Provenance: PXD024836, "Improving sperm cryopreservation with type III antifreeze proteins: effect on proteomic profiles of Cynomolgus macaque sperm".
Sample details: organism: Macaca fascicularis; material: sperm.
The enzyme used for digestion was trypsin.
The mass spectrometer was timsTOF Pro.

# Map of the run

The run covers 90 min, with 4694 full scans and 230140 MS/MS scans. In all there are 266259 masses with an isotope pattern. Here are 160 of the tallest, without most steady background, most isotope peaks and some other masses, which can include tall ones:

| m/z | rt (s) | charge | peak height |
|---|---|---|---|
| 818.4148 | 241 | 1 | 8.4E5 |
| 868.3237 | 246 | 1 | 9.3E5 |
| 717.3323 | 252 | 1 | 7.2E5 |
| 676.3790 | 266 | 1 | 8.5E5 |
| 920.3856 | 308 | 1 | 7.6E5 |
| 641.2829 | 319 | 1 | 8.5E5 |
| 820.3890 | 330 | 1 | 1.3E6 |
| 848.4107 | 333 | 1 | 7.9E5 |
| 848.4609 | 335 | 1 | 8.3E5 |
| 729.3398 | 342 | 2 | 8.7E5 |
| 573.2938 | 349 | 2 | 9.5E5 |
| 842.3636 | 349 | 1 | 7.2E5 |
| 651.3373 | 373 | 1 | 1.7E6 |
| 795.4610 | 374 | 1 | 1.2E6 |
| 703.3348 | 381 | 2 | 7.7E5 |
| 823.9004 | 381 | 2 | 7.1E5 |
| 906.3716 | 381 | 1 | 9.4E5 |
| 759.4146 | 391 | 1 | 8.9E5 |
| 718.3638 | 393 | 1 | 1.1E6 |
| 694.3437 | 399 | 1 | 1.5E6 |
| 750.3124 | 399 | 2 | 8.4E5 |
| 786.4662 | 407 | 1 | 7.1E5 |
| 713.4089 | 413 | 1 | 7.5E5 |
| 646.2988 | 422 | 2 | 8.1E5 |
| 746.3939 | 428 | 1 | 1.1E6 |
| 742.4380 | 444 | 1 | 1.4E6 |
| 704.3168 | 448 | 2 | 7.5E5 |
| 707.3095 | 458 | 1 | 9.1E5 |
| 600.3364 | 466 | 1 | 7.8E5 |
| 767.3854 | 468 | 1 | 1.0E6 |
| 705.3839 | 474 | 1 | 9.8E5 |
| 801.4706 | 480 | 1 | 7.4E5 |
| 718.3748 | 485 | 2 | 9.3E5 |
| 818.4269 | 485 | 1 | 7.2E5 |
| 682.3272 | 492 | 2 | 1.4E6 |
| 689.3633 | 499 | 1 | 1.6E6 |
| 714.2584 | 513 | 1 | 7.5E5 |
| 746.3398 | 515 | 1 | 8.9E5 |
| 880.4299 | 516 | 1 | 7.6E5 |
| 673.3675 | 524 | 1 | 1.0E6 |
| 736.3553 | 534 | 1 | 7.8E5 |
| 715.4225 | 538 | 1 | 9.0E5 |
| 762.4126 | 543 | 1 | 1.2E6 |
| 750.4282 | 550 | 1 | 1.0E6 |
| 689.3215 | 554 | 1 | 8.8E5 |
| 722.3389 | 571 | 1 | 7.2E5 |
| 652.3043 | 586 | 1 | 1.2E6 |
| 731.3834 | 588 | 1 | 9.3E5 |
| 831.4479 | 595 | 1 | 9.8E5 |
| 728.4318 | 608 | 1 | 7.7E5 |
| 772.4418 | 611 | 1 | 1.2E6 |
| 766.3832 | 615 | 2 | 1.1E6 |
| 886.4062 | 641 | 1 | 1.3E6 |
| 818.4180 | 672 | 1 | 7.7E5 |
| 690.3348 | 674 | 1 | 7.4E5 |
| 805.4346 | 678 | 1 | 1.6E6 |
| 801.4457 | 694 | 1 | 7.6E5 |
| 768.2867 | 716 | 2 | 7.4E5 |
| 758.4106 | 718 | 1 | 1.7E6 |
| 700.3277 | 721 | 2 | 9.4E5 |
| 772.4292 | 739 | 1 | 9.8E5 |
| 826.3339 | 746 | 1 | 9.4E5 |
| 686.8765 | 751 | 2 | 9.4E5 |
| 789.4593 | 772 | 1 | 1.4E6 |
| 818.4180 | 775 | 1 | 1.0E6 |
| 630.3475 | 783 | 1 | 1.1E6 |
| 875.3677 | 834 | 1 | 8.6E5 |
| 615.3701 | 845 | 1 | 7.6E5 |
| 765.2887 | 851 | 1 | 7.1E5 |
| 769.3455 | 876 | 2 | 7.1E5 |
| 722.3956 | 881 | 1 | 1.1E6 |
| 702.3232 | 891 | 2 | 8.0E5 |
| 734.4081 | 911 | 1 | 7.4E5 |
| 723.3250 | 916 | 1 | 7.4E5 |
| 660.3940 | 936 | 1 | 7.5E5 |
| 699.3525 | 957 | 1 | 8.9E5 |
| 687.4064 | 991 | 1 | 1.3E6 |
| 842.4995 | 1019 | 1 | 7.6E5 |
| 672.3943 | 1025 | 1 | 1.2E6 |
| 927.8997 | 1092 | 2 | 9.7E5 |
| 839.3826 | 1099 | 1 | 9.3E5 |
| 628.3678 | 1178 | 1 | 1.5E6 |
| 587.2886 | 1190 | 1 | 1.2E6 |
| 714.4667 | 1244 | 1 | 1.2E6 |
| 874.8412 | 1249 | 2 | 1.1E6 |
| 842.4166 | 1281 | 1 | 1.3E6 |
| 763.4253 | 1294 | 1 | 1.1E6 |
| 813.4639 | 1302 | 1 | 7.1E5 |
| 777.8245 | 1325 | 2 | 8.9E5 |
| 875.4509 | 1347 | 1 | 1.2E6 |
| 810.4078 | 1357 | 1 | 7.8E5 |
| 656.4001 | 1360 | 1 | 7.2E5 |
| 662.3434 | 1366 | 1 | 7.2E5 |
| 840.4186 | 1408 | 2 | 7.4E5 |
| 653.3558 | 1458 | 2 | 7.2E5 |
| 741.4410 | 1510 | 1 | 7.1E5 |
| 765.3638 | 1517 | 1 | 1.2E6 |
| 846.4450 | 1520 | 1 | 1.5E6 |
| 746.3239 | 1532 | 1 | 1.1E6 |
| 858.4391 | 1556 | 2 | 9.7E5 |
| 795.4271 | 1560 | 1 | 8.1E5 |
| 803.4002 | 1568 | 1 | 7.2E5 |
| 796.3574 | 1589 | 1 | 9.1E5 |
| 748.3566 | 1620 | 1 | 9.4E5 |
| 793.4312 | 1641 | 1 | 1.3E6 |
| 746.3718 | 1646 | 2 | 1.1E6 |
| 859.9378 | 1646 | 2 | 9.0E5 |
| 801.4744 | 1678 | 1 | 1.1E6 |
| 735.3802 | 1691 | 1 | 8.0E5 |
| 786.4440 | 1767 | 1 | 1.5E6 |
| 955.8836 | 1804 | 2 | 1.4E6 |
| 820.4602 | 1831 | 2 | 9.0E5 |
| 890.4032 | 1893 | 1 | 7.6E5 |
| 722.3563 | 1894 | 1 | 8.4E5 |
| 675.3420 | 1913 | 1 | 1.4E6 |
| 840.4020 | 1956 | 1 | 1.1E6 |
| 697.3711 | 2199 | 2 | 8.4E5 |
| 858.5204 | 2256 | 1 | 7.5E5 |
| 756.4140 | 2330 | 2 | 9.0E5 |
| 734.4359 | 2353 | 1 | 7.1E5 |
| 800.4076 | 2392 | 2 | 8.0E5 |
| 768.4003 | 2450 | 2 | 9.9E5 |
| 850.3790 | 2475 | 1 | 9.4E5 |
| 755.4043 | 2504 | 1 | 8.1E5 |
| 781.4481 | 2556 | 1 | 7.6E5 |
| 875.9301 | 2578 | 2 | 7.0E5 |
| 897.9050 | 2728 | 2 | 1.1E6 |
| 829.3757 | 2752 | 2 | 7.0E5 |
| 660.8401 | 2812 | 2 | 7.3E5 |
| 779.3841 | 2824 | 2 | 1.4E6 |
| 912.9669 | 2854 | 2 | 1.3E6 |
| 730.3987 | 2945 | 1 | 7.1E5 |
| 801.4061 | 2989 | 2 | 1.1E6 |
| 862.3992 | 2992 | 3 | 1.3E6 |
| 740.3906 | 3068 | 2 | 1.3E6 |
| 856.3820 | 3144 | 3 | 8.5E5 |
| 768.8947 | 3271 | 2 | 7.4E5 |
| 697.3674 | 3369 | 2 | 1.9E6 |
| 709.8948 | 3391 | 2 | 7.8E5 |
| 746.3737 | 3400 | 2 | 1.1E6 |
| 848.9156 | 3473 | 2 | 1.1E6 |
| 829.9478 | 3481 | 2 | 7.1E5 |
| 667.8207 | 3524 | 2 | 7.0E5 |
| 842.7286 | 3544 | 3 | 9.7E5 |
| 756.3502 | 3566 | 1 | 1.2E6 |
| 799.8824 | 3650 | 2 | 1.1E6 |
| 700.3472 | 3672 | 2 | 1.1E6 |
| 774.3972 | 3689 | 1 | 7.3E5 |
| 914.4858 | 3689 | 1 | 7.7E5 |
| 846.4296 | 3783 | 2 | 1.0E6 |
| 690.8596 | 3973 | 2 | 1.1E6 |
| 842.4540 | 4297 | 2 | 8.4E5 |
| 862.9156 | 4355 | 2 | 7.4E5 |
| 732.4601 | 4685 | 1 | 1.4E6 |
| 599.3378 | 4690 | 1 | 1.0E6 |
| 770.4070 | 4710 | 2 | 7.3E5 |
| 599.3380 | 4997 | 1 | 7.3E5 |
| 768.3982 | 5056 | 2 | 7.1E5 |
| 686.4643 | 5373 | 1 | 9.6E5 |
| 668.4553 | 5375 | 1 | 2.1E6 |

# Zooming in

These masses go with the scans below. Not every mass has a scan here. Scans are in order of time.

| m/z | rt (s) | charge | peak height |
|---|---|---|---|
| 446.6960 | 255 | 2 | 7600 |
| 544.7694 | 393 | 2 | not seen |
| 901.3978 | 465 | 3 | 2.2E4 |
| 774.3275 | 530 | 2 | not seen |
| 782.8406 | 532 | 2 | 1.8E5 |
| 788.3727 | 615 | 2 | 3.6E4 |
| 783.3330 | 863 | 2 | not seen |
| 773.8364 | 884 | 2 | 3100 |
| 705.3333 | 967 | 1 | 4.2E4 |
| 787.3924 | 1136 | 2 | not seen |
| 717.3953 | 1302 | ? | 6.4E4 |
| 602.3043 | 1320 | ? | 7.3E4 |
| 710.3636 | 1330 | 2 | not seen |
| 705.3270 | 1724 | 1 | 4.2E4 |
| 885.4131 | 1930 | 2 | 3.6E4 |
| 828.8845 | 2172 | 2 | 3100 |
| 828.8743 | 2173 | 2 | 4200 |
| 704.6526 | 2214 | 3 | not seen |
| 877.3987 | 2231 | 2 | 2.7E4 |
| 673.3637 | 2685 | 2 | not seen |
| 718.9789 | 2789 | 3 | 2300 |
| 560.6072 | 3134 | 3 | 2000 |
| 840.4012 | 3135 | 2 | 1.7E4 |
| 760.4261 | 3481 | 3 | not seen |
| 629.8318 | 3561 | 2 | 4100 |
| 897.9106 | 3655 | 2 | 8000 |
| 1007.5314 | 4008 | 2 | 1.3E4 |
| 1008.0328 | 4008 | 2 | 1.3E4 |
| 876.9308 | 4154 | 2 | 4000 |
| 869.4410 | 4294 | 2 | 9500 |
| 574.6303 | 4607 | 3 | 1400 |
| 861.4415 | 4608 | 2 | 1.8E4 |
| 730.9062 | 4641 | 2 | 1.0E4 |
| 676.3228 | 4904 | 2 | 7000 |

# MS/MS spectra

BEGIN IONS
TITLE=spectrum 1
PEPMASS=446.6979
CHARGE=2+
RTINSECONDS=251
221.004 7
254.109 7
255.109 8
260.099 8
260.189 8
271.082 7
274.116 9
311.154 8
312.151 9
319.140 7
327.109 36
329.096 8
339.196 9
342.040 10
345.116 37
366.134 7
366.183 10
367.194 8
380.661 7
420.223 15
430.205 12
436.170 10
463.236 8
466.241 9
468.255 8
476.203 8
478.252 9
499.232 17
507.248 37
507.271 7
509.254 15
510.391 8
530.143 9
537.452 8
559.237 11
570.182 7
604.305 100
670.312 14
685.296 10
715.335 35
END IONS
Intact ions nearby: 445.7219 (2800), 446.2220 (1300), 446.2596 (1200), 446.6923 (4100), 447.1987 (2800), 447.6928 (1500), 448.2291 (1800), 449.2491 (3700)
Best candidate: none found

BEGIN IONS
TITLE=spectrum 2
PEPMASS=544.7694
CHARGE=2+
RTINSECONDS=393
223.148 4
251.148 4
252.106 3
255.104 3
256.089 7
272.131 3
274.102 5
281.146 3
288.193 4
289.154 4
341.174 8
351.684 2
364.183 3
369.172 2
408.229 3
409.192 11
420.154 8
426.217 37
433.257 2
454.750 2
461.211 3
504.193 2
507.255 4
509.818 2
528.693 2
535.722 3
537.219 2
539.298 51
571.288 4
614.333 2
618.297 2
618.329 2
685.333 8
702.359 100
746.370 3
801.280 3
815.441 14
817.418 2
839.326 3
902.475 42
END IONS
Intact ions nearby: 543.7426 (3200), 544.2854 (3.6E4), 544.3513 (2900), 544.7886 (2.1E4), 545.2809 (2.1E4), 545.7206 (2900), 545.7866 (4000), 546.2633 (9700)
Best candidate: GESIYLHNR
Confidence: very high
Explained peaks:
| m/z | ion |
|---|---|
| 251.148 | internal LH |
| 252.106 | internal HN |
| 256.089 | b3-H2O |
| 272.131 | y2-NH3 |
| 274.102 | b3 |
| 289.154 | y2 |
| 351.684 | y5^2 |
| 364.183 | internal SIY |
| 369.172 | b4-H2O |
| 408.229 | y6^2 |
| 409.192 | y3-NH3 |
| 426.217 | y3 |
| 507.255 | y8-H2O^2 |
| 539.298 | y4 |
| 685.333 | y5-NH3 |
| 702.359 | y5 |
| 815.441 | y6 |
| 902.475 | y7 |

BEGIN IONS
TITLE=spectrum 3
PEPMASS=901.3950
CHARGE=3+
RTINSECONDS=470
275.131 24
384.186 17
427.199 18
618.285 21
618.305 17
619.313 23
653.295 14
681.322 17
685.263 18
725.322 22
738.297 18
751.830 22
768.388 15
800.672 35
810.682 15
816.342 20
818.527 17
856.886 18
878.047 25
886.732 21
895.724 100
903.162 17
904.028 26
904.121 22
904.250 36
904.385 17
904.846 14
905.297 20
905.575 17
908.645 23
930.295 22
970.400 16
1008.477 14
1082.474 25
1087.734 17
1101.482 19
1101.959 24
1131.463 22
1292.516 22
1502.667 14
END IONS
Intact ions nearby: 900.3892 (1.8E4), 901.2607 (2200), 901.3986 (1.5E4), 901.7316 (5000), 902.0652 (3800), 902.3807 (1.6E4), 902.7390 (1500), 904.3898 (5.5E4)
Best candidate: TTAQHNLEC(+57.02)QASQDKDQEDLQSR
Confidence: low
Explained peaks:
| m/z | ion |
|---|---|
| 384.186 | b4-H2O |
| 618.305 | y5 |
| 653.295 | b6 |
| 681.322 | y11^2 |
| 751.830 | y13-NH3^2 |
| 856.886 | b15^2 |
| 895.724 | prec-NH3^3 |
| 904.385 | y15^2 |
| 1082.474 | y18^2 |
| 1502.667 | y13-NH3 |

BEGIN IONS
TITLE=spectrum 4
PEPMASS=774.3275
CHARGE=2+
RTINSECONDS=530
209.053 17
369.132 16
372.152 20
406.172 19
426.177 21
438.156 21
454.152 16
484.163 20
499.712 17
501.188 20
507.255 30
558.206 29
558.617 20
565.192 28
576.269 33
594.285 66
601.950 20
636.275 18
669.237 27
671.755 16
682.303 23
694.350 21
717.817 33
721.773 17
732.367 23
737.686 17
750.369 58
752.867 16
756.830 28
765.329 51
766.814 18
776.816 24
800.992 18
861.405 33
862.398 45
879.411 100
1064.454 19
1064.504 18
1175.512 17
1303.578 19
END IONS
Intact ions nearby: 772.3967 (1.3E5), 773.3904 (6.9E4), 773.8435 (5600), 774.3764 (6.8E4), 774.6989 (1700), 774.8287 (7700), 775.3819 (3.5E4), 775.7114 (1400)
Best candidate: N(-17.03)EEQGQEGVSC(+57.02)LSK
Confidence: very low
Explained peaks:
| m/z | ion |
|---|---|
| 209.053 | b2-H2O |
| 484.163 | b4 |
| 507.255 | y4 |
| 576.269 | y5-H2O |
| 594.285 | y5 |
| 669.237 | b6 |
| 732.367 | y7-H2O |
| 750.369 | y7 |
| 765.329 | prec-H2O^2 |
| 861.405 | y8-H2O |
| 862.398 | y8-NH3 |
| 879.411 | y8 |
| 1064.504 | y10 |
| 1175.512 | y11-NH3 |
| 1303.578 | y12-H2O |

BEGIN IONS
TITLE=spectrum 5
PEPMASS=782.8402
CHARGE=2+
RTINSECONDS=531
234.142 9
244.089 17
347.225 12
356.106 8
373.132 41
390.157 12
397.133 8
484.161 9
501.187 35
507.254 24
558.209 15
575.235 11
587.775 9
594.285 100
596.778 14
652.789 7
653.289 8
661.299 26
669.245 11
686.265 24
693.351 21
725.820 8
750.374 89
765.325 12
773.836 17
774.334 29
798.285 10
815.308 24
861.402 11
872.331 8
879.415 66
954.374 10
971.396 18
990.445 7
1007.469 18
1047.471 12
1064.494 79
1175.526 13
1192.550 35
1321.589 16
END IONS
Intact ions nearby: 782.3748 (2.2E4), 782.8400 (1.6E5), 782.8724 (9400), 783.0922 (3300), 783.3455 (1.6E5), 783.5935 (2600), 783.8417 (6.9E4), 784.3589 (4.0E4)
Best candidate: NEEQGQEGVSC(+57.02)LSK
Confidence: very high
Explained peaks:
| m/z | ion |
|---|---|
| 234.142 | y2 |
| 244.089 | b2 |
| 347.225 | y3 |
| 356.106 | b3-NH3 |
| 373.132 | b3 |
| 484.161 | b4-NH3 |
| 501.187 | b4 |
| 507.254 | y4 |
| 558.209 | b5 |
| 587.775 | y11-H2O^2 |
| 594.285 | y5 |
| 596.778 | y11^2 |
| 652.789 | y12-NH3^2 |
| 653.289 | y12-NH3^2 M+1 |
| 661.299 | y12^2 |
| 669.245 | b6-NH3 |
| 686.265 | b6 |
| 693.351 | y6 |
| 725.820 | y13^2 |
| 750.374 | y7 |
| 773.836 | prec-H2O^2 |
| 774.334 | prec-NH3^2 |
| 798.285 | b7-NH3 |
| 815.308 | b7 |
| 861.402 | y8-H2O |
| 872.331 | b8 |
| 879.415 | y8 |
| 954.374 | b9-NH3 |
| 971.396 | b9 |
| 990.445 | y9-NH3 |
| 1007.469 | y9 |
| 1047.471 | y10-NH3 |
| 1064.494 | y10 |
| 1175.526 | y11-NH3 |
| 1192.550 | y11 |
| 1321.589 | y12 |

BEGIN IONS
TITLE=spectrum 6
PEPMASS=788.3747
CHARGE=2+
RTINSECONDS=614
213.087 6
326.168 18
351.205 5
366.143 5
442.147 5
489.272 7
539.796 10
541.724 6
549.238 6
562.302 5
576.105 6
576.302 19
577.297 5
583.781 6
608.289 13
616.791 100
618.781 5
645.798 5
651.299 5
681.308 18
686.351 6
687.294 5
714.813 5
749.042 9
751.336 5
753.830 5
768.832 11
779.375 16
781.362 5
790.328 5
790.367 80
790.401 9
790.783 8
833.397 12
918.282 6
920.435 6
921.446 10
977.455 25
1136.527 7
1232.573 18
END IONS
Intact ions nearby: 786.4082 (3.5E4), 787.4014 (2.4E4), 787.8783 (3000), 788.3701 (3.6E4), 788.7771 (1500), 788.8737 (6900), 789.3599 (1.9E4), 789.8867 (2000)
Best candidate: LTEPASGSDAASVQSR
Confidence: high
Explained peaks:
| m/z | ion |
|---|---|
| 326.168 | b3-H2O |
| 489.272 | y4 |
| 576.302 | y5 |
| 616.791 | y13^2 |
| 681.308 | y14^2 |
| 779.375 | prec-H2O^2 |
| 833.397 | y8 |
| 920.435 | y9 |
| 977.455 | y10 |
| 1232.573 | y13 |

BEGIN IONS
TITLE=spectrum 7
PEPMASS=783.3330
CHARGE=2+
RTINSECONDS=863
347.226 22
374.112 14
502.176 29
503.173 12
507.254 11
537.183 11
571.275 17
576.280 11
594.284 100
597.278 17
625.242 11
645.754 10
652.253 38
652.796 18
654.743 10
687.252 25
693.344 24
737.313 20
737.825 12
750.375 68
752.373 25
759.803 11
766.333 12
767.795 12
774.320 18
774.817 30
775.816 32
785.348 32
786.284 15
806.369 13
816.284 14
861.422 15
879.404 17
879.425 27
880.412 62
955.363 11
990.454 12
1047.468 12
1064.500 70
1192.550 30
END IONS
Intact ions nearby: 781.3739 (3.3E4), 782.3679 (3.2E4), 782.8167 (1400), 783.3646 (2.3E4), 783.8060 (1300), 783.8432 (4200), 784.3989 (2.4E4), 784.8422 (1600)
Against scan 5, the neutral mass is about 0.99 Da heavier. Shared peaks include scan 5's y3, y4, y5, y6, y7, y8, y10 and y11. Moved by the same mass: scan 5's b3 to 374.112, b4 to 502.176, b6 to 687.252, b7 to 816.284.
Best candidate: N(+0.98)EEQGQEGVSC(+57.02)LSK
Confidence: very high
Explained peaks:
| m/z | ion |
|---|---|
| 347.226 | y3 |
| 374.112 | b3 |
| 502.176 | b4 |
| 507.254 | y4 |
| 576.280 | y5-H2O |
| 594.284 | y5 |
| 652.796 | y12-NH3^2 |
| 687.252 | b6 |
| 693.344 | y6 |
| 750.375 | y7 |
| 774.320 | prec-H2O^2 |
| 774.817 | prec-NH3^2 |
| 816.284 | b7 |
| 879.425 | y8 |
| 955.363 | b9-NH3 |
| 990.454 | y9-NH3 |
| 1047.468 | y10-NH3 |
| 1064.500 | y10 |
| 1192.550 | y11 |

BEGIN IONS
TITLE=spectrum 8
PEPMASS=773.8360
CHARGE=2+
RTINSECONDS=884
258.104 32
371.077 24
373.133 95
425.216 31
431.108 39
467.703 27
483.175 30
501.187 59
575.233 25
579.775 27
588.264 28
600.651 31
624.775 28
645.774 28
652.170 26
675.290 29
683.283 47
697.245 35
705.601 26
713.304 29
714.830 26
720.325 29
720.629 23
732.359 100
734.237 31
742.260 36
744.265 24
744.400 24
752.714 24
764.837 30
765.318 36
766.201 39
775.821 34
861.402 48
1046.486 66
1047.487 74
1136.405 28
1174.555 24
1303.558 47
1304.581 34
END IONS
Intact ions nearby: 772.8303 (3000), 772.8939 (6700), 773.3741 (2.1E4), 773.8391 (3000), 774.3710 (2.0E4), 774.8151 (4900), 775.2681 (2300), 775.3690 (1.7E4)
Best candidate: NEEQGQEGVS(-18.01)C(+57.02)LSK
Confidence: very low
Runners-up: NEEQGQEGVSC(+57.02)LS(-18.01)K - very low
Positional isomers that this scan does not fully resolve.
Explained peaks (top candidate):
| m/z | ion |
|---|---|
| 373.133 | b3 |
| 483.175 | b4-H2O |
| 501.187 | b4 |
| 732.359 | y7 |
| 764.837 | prec-H2O^2 |
| 765.318 | prec-NH3^2 |
| 861.402 | y8 |
| 1046.486 | y10 |
| 1047.487 | y10 M+1 |
| 1174.555 | y11 |
| 1303.558 | y12 |

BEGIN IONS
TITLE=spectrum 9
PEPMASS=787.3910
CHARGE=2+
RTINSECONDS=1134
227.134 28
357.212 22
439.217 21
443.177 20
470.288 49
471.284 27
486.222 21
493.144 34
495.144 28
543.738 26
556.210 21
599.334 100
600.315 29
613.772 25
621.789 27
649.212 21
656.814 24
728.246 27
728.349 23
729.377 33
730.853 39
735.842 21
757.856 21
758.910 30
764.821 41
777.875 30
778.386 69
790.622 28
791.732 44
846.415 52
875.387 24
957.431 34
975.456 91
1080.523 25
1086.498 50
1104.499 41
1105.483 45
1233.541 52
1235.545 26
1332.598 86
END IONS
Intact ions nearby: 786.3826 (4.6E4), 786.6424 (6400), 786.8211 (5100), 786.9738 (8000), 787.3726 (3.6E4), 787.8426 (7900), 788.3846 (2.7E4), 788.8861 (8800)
Best candidate: LKVEEEQDDIEVK
Confidence: very high
Explained peaks:
| m/z | ion |
|---|---|
| 357.212 | y3-H2O |
| 470.288 | b4 |
| 471.284 | y4-NH3 |
| 599.334 | b5 |
| 730.853 | y12^2 |
| 778.386 | prec-H2O^2 |
| 846.415 | y7 |
| 975.456 | y8 |
| 1086.498 | b9 |
| 1104.499 | y9 |
| 1233.541 | y10 |
| 1332.598 | y11 |

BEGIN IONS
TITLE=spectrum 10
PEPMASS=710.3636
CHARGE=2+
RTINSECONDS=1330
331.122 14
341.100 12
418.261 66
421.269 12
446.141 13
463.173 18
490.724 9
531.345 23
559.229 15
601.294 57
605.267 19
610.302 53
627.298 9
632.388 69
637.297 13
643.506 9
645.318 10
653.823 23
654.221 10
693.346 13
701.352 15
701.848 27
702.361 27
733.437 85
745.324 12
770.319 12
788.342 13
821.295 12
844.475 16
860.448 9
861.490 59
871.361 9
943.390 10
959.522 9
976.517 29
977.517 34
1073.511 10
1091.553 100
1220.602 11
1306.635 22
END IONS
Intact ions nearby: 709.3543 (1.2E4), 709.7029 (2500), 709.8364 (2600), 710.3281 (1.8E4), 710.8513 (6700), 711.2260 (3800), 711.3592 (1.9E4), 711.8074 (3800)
Best candidate: LSQDDQTTIASLK
Confidence: very high
Explained peaks:
| m/z | ion |
|---|---|
| 331.122 | internal SQD |
| 418.261 | y4 |
| 531.345 | y5 |
| 559.229 | b5 |
| 601.294 | y11-H2O^2 |
| 610.302 | y11^2 |
| 632.388 | y6 |
| 645.318 | y12-NH3^2 |
| 653.823 | y12^2 |
| 701.352 | prec-H2O^2 |
| 701.848 | prec-NH3^2 |
| 733.437 | y7 |
| 770.319 | b7-H2O |
| 788.342 | b7 |
| 844.475 | y8-NH3 |
| 861.490 | y8 |
| 871.361 | b8-H2O |
| 976.517 | y9 |
| 977.517 | y9 M+1 |
| 1073.511 | b10 |
| 1091.553 | y10 |
| 1306.635 | y12 |

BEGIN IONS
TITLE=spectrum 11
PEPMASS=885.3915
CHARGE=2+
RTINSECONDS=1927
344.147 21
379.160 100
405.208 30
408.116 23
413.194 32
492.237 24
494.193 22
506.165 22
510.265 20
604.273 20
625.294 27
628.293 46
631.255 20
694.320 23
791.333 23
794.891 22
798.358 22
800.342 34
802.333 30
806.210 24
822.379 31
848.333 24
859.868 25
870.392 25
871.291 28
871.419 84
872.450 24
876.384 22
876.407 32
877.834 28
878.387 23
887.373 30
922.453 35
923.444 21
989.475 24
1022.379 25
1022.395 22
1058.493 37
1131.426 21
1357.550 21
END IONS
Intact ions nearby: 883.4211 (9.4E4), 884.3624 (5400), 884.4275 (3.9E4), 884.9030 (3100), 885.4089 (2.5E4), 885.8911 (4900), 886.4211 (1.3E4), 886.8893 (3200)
Best candidate: AVSEAC(+57.02)TEIDAISM(+15.99)EK
Confidence: low
Explained peaks:
| m/z | ion |
|---|---|
| 791.333 | y14-H2O^2 |
| 800.342 | y14^2 |
| 848.333 | b8 |
| 876.384 | prec-H2O^2 |
| 922.453 | y8 |

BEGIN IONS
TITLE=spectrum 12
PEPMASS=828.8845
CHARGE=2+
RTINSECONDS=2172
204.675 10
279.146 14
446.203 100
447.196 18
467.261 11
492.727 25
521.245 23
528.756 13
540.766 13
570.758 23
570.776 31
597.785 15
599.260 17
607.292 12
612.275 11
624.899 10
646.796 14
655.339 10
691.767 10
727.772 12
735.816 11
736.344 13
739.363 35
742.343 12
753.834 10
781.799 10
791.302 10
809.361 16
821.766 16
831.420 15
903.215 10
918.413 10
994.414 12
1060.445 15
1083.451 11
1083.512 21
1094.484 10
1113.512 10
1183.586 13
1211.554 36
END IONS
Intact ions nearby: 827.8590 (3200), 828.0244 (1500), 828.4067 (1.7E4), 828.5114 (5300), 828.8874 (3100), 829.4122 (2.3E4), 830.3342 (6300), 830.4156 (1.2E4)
Best candidate: SGSHTVAVMNVGAPAAGM
Confidence: moderate
Explained peaks:
| m/z | ion |
|---|---|
| 446.203 | y5 |
| 492.727 | b10^2 |
| 570.776 | b12^2 |
| 597.785 | b13-NH3^2 |
| 739.363 | b8 |
| 918.413 | y10 |
| 1083.512 | b11 |
| 1183.586 | a13 |
| 1211.554 | b13 |

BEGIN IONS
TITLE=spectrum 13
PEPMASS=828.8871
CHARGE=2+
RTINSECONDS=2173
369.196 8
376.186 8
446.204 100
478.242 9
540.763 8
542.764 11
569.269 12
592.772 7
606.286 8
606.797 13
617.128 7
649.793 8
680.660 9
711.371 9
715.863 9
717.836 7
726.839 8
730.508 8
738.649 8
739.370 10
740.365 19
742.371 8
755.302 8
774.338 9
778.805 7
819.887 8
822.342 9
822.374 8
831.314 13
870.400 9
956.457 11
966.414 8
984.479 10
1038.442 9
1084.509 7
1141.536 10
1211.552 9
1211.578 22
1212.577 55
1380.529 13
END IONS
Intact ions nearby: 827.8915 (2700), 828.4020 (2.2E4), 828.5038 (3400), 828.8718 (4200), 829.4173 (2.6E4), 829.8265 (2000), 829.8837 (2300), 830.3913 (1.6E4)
Best candidate: SGSHTVAVMNVGAPAAGM
Confidence: low
Explained peaks:
| m/z | ion |
|---|---|
| 446.204 | y5 |
| 569.269 | b6 |
| 606.286 | b13^2 |
| 711.371 | a8 |
| 739.370 | b8 |
| 819.887 | prec-H2O^2 |
| 870.400 | b9 |
| 1211.578 | b13 |

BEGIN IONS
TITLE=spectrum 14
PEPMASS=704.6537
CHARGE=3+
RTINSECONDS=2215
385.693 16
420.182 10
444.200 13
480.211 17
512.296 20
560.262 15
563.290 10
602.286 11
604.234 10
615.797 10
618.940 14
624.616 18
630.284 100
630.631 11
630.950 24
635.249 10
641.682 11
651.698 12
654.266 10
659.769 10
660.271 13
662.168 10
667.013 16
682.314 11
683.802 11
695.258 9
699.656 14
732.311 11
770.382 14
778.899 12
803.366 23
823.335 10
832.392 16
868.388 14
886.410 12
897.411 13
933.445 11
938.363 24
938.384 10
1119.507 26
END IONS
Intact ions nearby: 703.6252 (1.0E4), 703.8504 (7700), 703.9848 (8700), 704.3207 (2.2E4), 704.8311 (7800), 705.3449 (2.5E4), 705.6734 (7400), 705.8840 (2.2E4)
Best candidate: KSWMEGLTLQDYSEHC(+57.02)K
Confidence: high
Explained peaks:
| m/z | ion |
|---|---|
| 444.200 | y3 |
| 660.271 | y5 |
| 823.335 | y6 |
| 832.392 | b7 |
| 933.445 | b8 |
| 938.363 | y7 |

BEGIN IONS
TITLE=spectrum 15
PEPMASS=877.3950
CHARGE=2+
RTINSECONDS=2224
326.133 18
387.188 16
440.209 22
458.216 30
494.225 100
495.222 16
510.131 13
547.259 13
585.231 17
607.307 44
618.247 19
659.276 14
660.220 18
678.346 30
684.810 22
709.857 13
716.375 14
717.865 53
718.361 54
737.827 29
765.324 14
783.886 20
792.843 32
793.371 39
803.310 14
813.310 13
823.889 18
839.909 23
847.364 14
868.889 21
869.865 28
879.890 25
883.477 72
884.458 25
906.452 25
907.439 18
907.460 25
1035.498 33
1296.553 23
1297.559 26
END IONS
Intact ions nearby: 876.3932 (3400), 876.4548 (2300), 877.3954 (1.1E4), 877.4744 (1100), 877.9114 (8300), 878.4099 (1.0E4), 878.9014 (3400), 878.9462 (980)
Best candidate: AVSEAC(+57.02)TEIDAISMEK
Confidence: very high
Explained peaks:
| m/z | ion |
|---|---|
| 387.188 | b4 |
| 440.209 | b5-H2O |
| 458.216 | b5 |
| 494.225 | y4 |
| 607.307 | y5 |
| 618.247 | b6 |
| 678.346 | y6 |
| 793.371 | y7 |
| 868.889 | prec-NH3^2 |
| 906.452 | y8 |
| 907.460 | y8 M+1 |
| 1035.498 | y9 |

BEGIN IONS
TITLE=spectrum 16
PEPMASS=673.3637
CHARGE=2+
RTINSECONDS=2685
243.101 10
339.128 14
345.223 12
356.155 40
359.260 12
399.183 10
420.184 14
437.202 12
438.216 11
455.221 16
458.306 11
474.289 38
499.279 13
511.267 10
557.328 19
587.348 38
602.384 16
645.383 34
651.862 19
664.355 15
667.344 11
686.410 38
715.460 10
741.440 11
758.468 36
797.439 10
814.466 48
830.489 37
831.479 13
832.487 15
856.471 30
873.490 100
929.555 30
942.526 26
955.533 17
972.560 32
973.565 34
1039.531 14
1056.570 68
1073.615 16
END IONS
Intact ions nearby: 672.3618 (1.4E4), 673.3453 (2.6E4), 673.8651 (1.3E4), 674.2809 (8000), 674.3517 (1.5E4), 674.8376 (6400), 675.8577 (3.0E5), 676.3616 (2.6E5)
Best candidate: GNTTVDIK(+43.01)DLVK
Confidence: high
Explained peaks:
| m/z | ion |
|---|---|
| 356.155 | b4-H2O |
| 359.260 | y3 |
| 455.221 | b5-H2O |
| 474.289 | y4 |
| 499.279 | internal VDIK(+43.01) |
| 645.383 | y5 |
| 664.355 | prec-H2O^2 |
| 741.440 | y6-NH3 |
| 758.468 | y6 |
| 856.471 | y7-NH3 |
| 873.490 | y7 |
| 955.533 | y8-NH3 |
| 972.560 | y8 |
| 973.565 | y8 M+1 |
| 1056.570 | y9-NH3 |
| 1073.615 | y9 |

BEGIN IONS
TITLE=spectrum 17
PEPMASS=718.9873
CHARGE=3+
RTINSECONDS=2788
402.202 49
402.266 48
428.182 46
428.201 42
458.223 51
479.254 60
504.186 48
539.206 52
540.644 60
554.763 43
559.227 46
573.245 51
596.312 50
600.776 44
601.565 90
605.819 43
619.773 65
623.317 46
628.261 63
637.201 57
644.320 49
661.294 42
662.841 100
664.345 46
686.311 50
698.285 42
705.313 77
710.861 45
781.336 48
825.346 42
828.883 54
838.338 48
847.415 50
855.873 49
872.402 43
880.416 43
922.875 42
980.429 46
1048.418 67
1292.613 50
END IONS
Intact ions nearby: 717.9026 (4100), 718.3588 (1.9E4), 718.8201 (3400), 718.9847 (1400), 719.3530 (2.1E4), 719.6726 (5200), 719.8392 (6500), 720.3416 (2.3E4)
Best candidate: unidentified

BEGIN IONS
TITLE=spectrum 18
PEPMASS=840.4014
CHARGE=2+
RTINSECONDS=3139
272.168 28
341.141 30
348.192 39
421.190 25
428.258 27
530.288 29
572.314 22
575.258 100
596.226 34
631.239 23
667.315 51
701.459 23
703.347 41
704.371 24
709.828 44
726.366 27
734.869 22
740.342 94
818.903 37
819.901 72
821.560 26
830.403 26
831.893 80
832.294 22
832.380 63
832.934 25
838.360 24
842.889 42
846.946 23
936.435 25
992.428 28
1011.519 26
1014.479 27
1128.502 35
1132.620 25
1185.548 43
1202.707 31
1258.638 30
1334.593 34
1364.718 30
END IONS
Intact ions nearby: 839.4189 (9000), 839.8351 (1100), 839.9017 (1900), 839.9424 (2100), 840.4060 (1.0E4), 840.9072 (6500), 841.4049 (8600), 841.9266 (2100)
Best candidate: SLFFGDYFKPESDK
Confidence: high
Explained peaks:
| m/z | ion |
|---|---|
| 348.192 | b3 |
| 575.258 | y5 |
| 667.315 | b6 |
| 709.828 | b12^2 |
| 740.342 | y12^2 |
| 831.893 | prec-NH3^2 |
| 1128.502 | y9 |
| 1185.548 | y10 |

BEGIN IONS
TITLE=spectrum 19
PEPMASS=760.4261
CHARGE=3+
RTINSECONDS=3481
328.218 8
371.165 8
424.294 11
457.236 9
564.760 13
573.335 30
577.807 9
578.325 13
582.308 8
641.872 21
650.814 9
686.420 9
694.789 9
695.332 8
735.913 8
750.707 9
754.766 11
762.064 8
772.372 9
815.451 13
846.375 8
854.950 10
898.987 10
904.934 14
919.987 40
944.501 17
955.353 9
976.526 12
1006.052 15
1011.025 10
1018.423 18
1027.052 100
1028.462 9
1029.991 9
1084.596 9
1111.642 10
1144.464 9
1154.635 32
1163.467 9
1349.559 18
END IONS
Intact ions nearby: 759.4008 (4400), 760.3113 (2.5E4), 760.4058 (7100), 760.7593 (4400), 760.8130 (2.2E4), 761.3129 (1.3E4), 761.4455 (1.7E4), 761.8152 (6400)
Best candidate: LITINQQWKPIEELQK(+43.01)VR
Confidence: very low
Explained peaks:
| m/z | ion |
|---|---|
| 328.218 | b3 |
| 371.165 | internal NQQ |
| 457.236 | internal TINQ |
| 573.335 | y4 |
| 582.308 | internal PIEEL |
| 641.872 | y10^2 |
| 686.420 | y5 |
| 919.987 | y14^2 |
| 944.501 | y7 |
| 976.526 | y15^2 |
| 1027.052 | y16^2 |
| 1154.635 | y9 |

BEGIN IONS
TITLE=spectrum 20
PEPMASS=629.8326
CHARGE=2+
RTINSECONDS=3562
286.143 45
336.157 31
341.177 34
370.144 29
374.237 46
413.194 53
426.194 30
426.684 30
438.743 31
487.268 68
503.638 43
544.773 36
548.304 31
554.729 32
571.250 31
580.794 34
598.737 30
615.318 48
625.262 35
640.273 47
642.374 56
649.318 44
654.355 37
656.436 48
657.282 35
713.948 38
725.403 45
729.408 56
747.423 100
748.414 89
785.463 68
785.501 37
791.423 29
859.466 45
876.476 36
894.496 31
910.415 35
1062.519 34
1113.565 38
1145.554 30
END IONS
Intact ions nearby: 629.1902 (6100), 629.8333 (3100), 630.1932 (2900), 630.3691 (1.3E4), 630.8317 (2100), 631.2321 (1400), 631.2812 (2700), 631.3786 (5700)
Best candidate: no reliable match

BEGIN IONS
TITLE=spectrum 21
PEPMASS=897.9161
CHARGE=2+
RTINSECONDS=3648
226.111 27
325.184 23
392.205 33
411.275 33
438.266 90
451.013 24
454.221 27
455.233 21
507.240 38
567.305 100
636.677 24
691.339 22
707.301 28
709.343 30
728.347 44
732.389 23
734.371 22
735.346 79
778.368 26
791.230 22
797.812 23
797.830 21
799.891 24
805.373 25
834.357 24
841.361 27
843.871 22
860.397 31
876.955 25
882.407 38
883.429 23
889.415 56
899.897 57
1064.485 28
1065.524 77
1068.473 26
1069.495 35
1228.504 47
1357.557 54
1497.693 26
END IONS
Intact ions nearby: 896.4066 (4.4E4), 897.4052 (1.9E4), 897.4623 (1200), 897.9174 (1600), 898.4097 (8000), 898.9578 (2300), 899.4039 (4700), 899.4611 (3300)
Best candidate: GPAVIEC(+57.02)WFVEDTSGK
Confidence: high
Explained peaks:
| m/z | ion |
|---|---|
| 325.184 | b4 |
| 392.205 | y4 |
| 438.266 | b5 |
| 507.240 | y5 |
| 567.305 | b6 |
| 735.346 | y7 |
| 860.397 | y15-H2O^2 |
| 882.407 | y8 |
| 889.415 | prec-NH3^2 |
| 1068.473 | y9 |
| 1228.504 | y10 |
| 1357.557 | y11 |

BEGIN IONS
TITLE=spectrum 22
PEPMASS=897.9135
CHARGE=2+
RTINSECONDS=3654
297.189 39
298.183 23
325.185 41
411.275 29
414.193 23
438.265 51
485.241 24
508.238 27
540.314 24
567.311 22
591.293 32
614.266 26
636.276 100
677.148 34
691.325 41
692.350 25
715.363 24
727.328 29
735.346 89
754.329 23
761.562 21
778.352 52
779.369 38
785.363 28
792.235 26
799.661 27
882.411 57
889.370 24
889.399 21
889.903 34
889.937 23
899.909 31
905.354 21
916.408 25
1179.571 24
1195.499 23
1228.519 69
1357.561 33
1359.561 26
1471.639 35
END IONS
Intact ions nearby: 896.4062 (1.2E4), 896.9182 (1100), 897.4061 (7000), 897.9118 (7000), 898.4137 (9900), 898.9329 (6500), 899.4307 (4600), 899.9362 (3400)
Same precursor as scan 21 and at about the same time. The peaks in common include scan 21's b4, b5, b6, y7, y8, y10 and y11.
Best candidate: GPAVIEC(+57.02)WFVEDTSGK
Confidence: high
Explained peaks:
| m/z | ion |
|---|---|
| 297.189 | a4 |
| 325.185 | b4 |
| 438.265 | b5 |
| 567.311 | b6 |
| 636.276 | y6 |
| 727.328 | b7 |
| 735.346 | y7 |
| 785.363 | y13^2 |
| 882.411 | y8 |
| 889.399 | prec-NH3^2 |
| 889.903 | prec-NH3^2 M+1 |
| 1228.519 | y10 |
| 1357.561 | y11 |

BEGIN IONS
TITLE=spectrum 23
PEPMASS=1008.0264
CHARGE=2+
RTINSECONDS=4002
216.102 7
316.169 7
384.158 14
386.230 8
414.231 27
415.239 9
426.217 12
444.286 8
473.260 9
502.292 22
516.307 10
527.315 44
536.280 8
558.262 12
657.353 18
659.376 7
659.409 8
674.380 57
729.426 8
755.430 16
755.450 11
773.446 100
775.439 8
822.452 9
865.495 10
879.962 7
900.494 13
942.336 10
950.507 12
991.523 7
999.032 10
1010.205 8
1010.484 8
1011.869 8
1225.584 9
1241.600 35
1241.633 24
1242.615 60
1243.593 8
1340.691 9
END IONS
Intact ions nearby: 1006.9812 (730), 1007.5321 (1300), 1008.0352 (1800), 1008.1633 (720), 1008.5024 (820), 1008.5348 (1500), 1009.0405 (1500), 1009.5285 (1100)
Best candidate: NTVVLFVPQQEAWVVER(+0.98)
Confidence: very low
Runners-up: NTVVLFVPQQ(+0.98)EAWVVER - very low
Positional isomers that this scan does not fully resolve.
Explained peaks (top candidate):
| m/z | ion |
|---|---|
| 216.102 | b2 |
| 414.231 | b4 |
| 527.315 | b5 |
| 657.353 | b6-NH3 |
| 674.380 | b6 |
| 755.450 | b7-H2O |
| 773.446 | b7 |
| 900.494 | y15^2 |
| 999.032 | prec-H2O^2 |
| 1225.584 | y10-NH3 |
| 1242.615 | y10 |

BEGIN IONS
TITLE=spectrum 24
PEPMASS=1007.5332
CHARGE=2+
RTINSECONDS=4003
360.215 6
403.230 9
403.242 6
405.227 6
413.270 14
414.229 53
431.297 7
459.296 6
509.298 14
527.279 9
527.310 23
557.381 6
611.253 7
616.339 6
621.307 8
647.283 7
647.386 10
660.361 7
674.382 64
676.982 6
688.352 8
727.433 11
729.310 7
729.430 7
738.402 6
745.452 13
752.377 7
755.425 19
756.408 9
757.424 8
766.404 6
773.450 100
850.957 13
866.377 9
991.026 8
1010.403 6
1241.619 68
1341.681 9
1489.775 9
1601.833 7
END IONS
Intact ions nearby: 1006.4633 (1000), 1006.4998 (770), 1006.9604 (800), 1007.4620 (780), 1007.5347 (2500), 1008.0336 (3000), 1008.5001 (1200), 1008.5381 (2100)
Best candidate: NTVVLFVPQQEAWVVER
Confidence: high
Explained peaks:
| m/z | ion |
|---|---|
| 403.230 | y3 |
| 413.270 | internal TVVL |
| 414.229 | b4 |
| 459.296 | internal VVLF |
| 509.298 | b5-H2O |
| 527.310 | b5 |
| 621.307 | y10^2 |
| 674.382 | b6 |
| 745.452 | a7 |
| 755.425 | b7-H2O |
| 756.408 | b7-NH3 |
| 773.450 | b7 |
| 1241.619 | y10 |

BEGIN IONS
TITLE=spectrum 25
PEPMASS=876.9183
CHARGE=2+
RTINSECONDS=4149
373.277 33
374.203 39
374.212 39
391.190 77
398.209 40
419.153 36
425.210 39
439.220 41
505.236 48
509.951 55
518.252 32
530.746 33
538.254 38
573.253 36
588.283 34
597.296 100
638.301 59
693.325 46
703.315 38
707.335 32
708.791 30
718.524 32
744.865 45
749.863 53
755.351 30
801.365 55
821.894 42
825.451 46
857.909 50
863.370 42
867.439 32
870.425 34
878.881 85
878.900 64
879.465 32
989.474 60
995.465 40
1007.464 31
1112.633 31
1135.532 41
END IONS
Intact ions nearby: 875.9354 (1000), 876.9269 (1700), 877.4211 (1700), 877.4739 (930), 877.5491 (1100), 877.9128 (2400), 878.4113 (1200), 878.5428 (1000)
Best candidate: LNINYFDYLATSYR
Confidence: low
Explained peaks:
| m/z | ion |
|---|---|
| 425.210 | y3 |
| 597.296 | y5 |
| 1135.532 | y9 |

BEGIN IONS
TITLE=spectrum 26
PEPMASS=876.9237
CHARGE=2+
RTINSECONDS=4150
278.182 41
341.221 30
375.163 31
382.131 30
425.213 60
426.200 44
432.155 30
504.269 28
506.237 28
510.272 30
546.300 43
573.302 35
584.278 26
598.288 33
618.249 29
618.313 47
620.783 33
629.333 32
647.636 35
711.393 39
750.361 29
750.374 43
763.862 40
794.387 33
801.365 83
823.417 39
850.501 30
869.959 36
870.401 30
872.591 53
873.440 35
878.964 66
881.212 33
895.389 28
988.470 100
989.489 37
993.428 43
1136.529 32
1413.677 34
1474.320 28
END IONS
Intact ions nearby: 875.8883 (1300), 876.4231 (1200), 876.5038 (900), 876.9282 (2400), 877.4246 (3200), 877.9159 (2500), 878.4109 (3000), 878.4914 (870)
Best candidate: LNINYFDYLATSYR
Confidence: high
Explained peaks:
| m/z | ion |
|---|---|
| 341.221 | b3 |
| 425.213 | y3 |
| 618.313 | b5 |
| 873.440 | y7 |
| 988.470 | y8 |

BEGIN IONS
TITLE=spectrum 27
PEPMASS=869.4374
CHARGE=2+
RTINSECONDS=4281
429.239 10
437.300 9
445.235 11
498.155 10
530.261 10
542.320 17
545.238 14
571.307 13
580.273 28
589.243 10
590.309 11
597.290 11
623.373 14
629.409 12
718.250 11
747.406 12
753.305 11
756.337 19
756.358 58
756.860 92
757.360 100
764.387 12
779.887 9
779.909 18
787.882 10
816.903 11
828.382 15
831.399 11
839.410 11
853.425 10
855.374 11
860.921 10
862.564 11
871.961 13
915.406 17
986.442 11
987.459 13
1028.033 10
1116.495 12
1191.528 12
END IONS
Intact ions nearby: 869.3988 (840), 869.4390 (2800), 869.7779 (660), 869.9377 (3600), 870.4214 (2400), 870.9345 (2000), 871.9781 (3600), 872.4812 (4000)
Best candidate: LLPWLEASFTAASM(+15.99)GK
Confidence: high
Explained peaks:
| m/z | ion |
|---|---|
| 445.235 | y5-CH4SO |
| 580.273 | y6 |
| 623.373 | b5 |
| 756.358 | y14^2 |
| 756.860 | y14^2 M+1 |
| 757.360 | y14^2 M+2 |
| 764.387 | y8-CH4SO |
| 828.382 | y8 |
| 860.921 | prec-NH3^2 |
| 915.406 | y9 |
| 986.442 | y10 |

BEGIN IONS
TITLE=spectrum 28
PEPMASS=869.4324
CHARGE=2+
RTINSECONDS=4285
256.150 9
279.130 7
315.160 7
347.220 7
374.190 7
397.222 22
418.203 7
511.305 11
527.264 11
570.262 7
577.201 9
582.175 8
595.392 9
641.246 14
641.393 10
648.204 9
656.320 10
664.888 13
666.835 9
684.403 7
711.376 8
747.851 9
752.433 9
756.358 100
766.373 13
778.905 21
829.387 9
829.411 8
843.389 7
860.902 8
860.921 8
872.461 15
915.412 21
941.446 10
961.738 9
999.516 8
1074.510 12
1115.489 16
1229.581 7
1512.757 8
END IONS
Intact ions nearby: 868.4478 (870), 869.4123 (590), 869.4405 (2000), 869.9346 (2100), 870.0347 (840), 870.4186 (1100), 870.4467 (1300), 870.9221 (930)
Best candidate: LLPWLEASFTAASM(+15.99)GK
Confidence: low
Explained peaks:
| m/z | ion |
|---|---|
| 397.222 | internal LPW |
| 747.851 | y14-NH3^2 |
| 752.433 | b6 |
| 756.358 | y14^2 |
| 860.921 | prec-NH3^2 |
| 915.412 | y9 |
| 1115.489 | y11 |

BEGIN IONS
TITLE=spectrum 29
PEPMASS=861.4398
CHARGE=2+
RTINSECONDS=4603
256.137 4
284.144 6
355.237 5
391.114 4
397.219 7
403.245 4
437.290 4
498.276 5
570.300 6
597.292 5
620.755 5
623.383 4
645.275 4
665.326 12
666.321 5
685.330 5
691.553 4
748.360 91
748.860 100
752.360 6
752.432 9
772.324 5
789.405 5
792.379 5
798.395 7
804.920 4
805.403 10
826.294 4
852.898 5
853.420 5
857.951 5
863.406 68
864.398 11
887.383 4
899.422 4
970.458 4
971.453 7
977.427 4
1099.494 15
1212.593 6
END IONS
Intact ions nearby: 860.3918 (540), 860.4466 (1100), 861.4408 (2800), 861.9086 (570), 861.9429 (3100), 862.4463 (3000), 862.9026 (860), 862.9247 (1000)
Relative to scan 27, this peptide measures about 16.00 Da lighter. Recurring here: scan 27's b5. Shifted by that mass, divided by the ion's charge: that scan's y9 to 899.422, y10 to 970.458, y14^2 to 748.360.
Best candidate: LLPWLEASFTAASMGK
Confidence: high
Explained peaks:
| m/z | ion |
|---|---|
| 397.219 | internal LPW |
| 623.383 | b5 |
| 665.326 | y7 |
| 748.360 | y14^2 |
| 748.860 | y14^2 M+1 |
| 752.432 | b6 |
| 804.920 | y15^2 |
| 899.422 | y9 |
| 970.458 | y10 |
| 1099.494 | y11 |
| 1212.593 | y12 |

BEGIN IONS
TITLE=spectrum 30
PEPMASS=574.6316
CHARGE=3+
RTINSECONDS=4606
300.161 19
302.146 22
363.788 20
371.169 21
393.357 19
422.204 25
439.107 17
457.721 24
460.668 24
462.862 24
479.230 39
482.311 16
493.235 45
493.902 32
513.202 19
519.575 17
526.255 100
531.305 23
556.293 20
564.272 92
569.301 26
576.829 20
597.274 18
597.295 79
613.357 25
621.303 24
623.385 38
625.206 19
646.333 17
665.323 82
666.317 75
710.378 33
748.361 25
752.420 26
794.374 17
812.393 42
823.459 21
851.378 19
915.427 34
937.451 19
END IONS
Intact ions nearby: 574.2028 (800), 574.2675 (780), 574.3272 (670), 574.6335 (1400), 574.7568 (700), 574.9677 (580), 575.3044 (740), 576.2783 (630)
The same neutral mass as scan 29, in a different charge state and at about the same time. The peaks in common include scan 29's b5, b6, y7 and y14^2.
Best candidate: LLPWLEASFTAASMGK
Confidence: very high
Explained peaks:
| m/z | ion |
|---|---|
| 422.204 | y4 |
| 493.235 | y5 |
| 564.272 | y6 |
| 597.295 | internal PWLEA |
| 623.385 | b5 |
| 665.323 | y7 |
| 748.361 | y14^2 |
| 752.420 | b6 |
| 794.374 | y8-H2O |
| 812.393 | y8 |
| 823.459 | b7 |

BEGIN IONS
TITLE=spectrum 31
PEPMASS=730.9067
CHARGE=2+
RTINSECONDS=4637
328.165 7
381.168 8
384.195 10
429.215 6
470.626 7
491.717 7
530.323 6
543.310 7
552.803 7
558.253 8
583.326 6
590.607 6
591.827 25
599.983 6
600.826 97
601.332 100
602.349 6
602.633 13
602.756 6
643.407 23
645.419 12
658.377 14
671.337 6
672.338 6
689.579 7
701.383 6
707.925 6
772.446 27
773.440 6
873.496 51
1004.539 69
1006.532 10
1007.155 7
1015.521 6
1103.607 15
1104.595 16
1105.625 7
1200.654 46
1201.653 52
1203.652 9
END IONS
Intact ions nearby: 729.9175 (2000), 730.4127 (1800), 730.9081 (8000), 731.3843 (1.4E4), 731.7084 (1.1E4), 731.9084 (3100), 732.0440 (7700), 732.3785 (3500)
Best candidate: FLPVMTEILLER
Confidence: very high
Explained peaks:
| m/z | ion |
|---|---|
| 328.165 | internal PVM |
| 429.215 | internal PVMT |
| 530.323 | y4 |
| 558.253 | internal PVMTE |
| 591.827 | y10-H2O^2 |
| 600.826 | y10^2 |
| 601.332 | y10^2 M+1 |
| 643.407 | y5 |
| 671.337 | internal PVMTEI |
| 772.446 | y6 |
| 873.496 | y7 |
| 1004.539 | y8 |
| 1103.607 | y9 |
| 1200.654 | y10 |
| 1201.653 | y10 M+1 |

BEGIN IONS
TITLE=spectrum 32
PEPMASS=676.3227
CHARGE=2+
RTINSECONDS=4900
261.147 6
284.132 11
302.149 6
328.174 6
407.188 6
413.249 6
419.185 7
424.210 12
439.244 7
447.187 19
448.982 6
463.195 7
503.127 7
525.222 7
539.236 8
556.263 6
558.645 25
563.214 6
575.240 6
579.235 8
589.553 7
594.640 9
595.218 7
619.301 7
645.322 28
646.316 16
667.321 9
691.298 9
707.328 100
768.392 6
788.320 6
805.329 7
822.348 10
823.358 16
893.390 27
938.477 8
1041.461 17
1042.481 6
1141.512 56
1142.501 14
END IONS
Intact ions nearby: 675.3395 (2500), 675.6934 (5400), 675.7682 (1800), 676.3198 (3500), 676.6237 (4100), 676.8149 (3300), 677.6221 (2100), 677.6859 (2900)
Best candidate: PLTFADPADYNK
Confidence: high
Explained peaks:
| m/z | ion |
|---|---|
| 407.188 | y3-NH3 |
| 424.210 | y3 |
| 539.236 | y4 |
| 619.301 | y11-NH3^2 |
| 645.322 | b6 |
| 667.321 | prec-H2O^2 |
| 707.328 | y6 |
| 805.329 | y7-NH3 |
| 822.348 | y7 |
| 893.390 | y8 |
| 1141.512 | y10 |

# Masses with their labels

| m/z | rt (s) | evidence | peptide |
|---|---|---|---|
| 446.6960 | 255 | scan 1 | no label |
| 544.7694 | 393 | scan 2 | GESIYLHNR |
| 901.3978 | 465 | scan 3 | TTAQHNLEC(+57.02)QASQDKDQEDLQSR (uncertain) |
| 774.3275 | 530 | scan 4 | N(-17.03)EEQGQEGVSC(+57.02)LSK (only a guess) |
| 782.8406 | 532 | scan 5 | NEEQGQEGVSC(+57.02)LSK |
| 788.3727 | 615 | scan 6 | LTEPASGSDAASVQSR |
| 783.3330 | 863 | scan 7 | N(+0.98)EEQGQEGVSC(+57.02)LSK |
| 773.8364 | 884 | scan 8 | NEEQGQEGVS(-18.01)C(+57.02)LSK (only a guess) |
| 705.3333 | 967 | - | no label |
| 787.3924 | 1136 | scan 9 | LKVEEEQDDIEVK |
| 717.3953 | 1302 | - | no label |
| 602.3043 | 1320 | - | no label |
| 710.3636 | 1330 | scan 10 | LSQDDQTTIASLK |
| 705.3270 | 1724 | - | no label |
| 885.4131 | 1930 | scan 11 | AVSEAC(+57.02)TEIDAISM(+15.99)EK (uncertain) |
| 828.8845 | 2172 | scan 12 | SGSHTVAVMNVGAPAAGM (uncertain) |
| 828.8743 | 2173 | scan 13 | SGSHTVAVMNVGAPAAGM (uncertain) |
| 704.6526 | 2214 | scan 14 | KSWMEGLTLQDYSEHC(+57.02)K |
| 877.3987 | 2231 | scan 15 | AVSEAC(+57.02)TEIDAISMEK |
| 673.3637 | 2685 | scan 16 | GNTTVDIK(+43.01)DLVK |
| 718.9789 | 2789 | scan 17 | no label |
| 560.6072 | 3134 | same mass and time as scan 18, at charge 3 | SLFFGDYFKPESDK |
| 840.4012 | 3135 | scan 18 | SLFFGDYFKPESDK |
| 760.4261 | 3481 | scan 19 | LITINQQWKPIEELQK(+43.01)VR (only a guess) |
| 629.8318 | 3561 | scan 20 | no label |
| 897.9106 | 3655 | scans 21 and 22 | GPAVIEC(+57.02)WFVEDTSGK |
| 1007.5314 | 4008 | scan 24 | NTVVLFVPQQEAWVVER |
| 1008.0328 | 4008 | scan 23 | NTVVLFVPQQEAWVVER(+0.98) (only a guess) |
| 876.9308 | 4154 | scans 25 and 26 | LNINYFDYLATSYR |
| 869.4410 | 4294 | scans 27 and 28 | LLPWLEASFTAASM(+15.99)GK |
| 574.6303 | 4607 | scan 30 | LLPWLEASFTAASMGK |
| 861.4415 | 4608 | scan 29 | LLPWLEASFTAASMGK |
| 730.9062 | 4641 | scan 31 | FLPVMTEILLER |
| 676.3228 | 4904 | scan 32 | PLTFADPADYNK |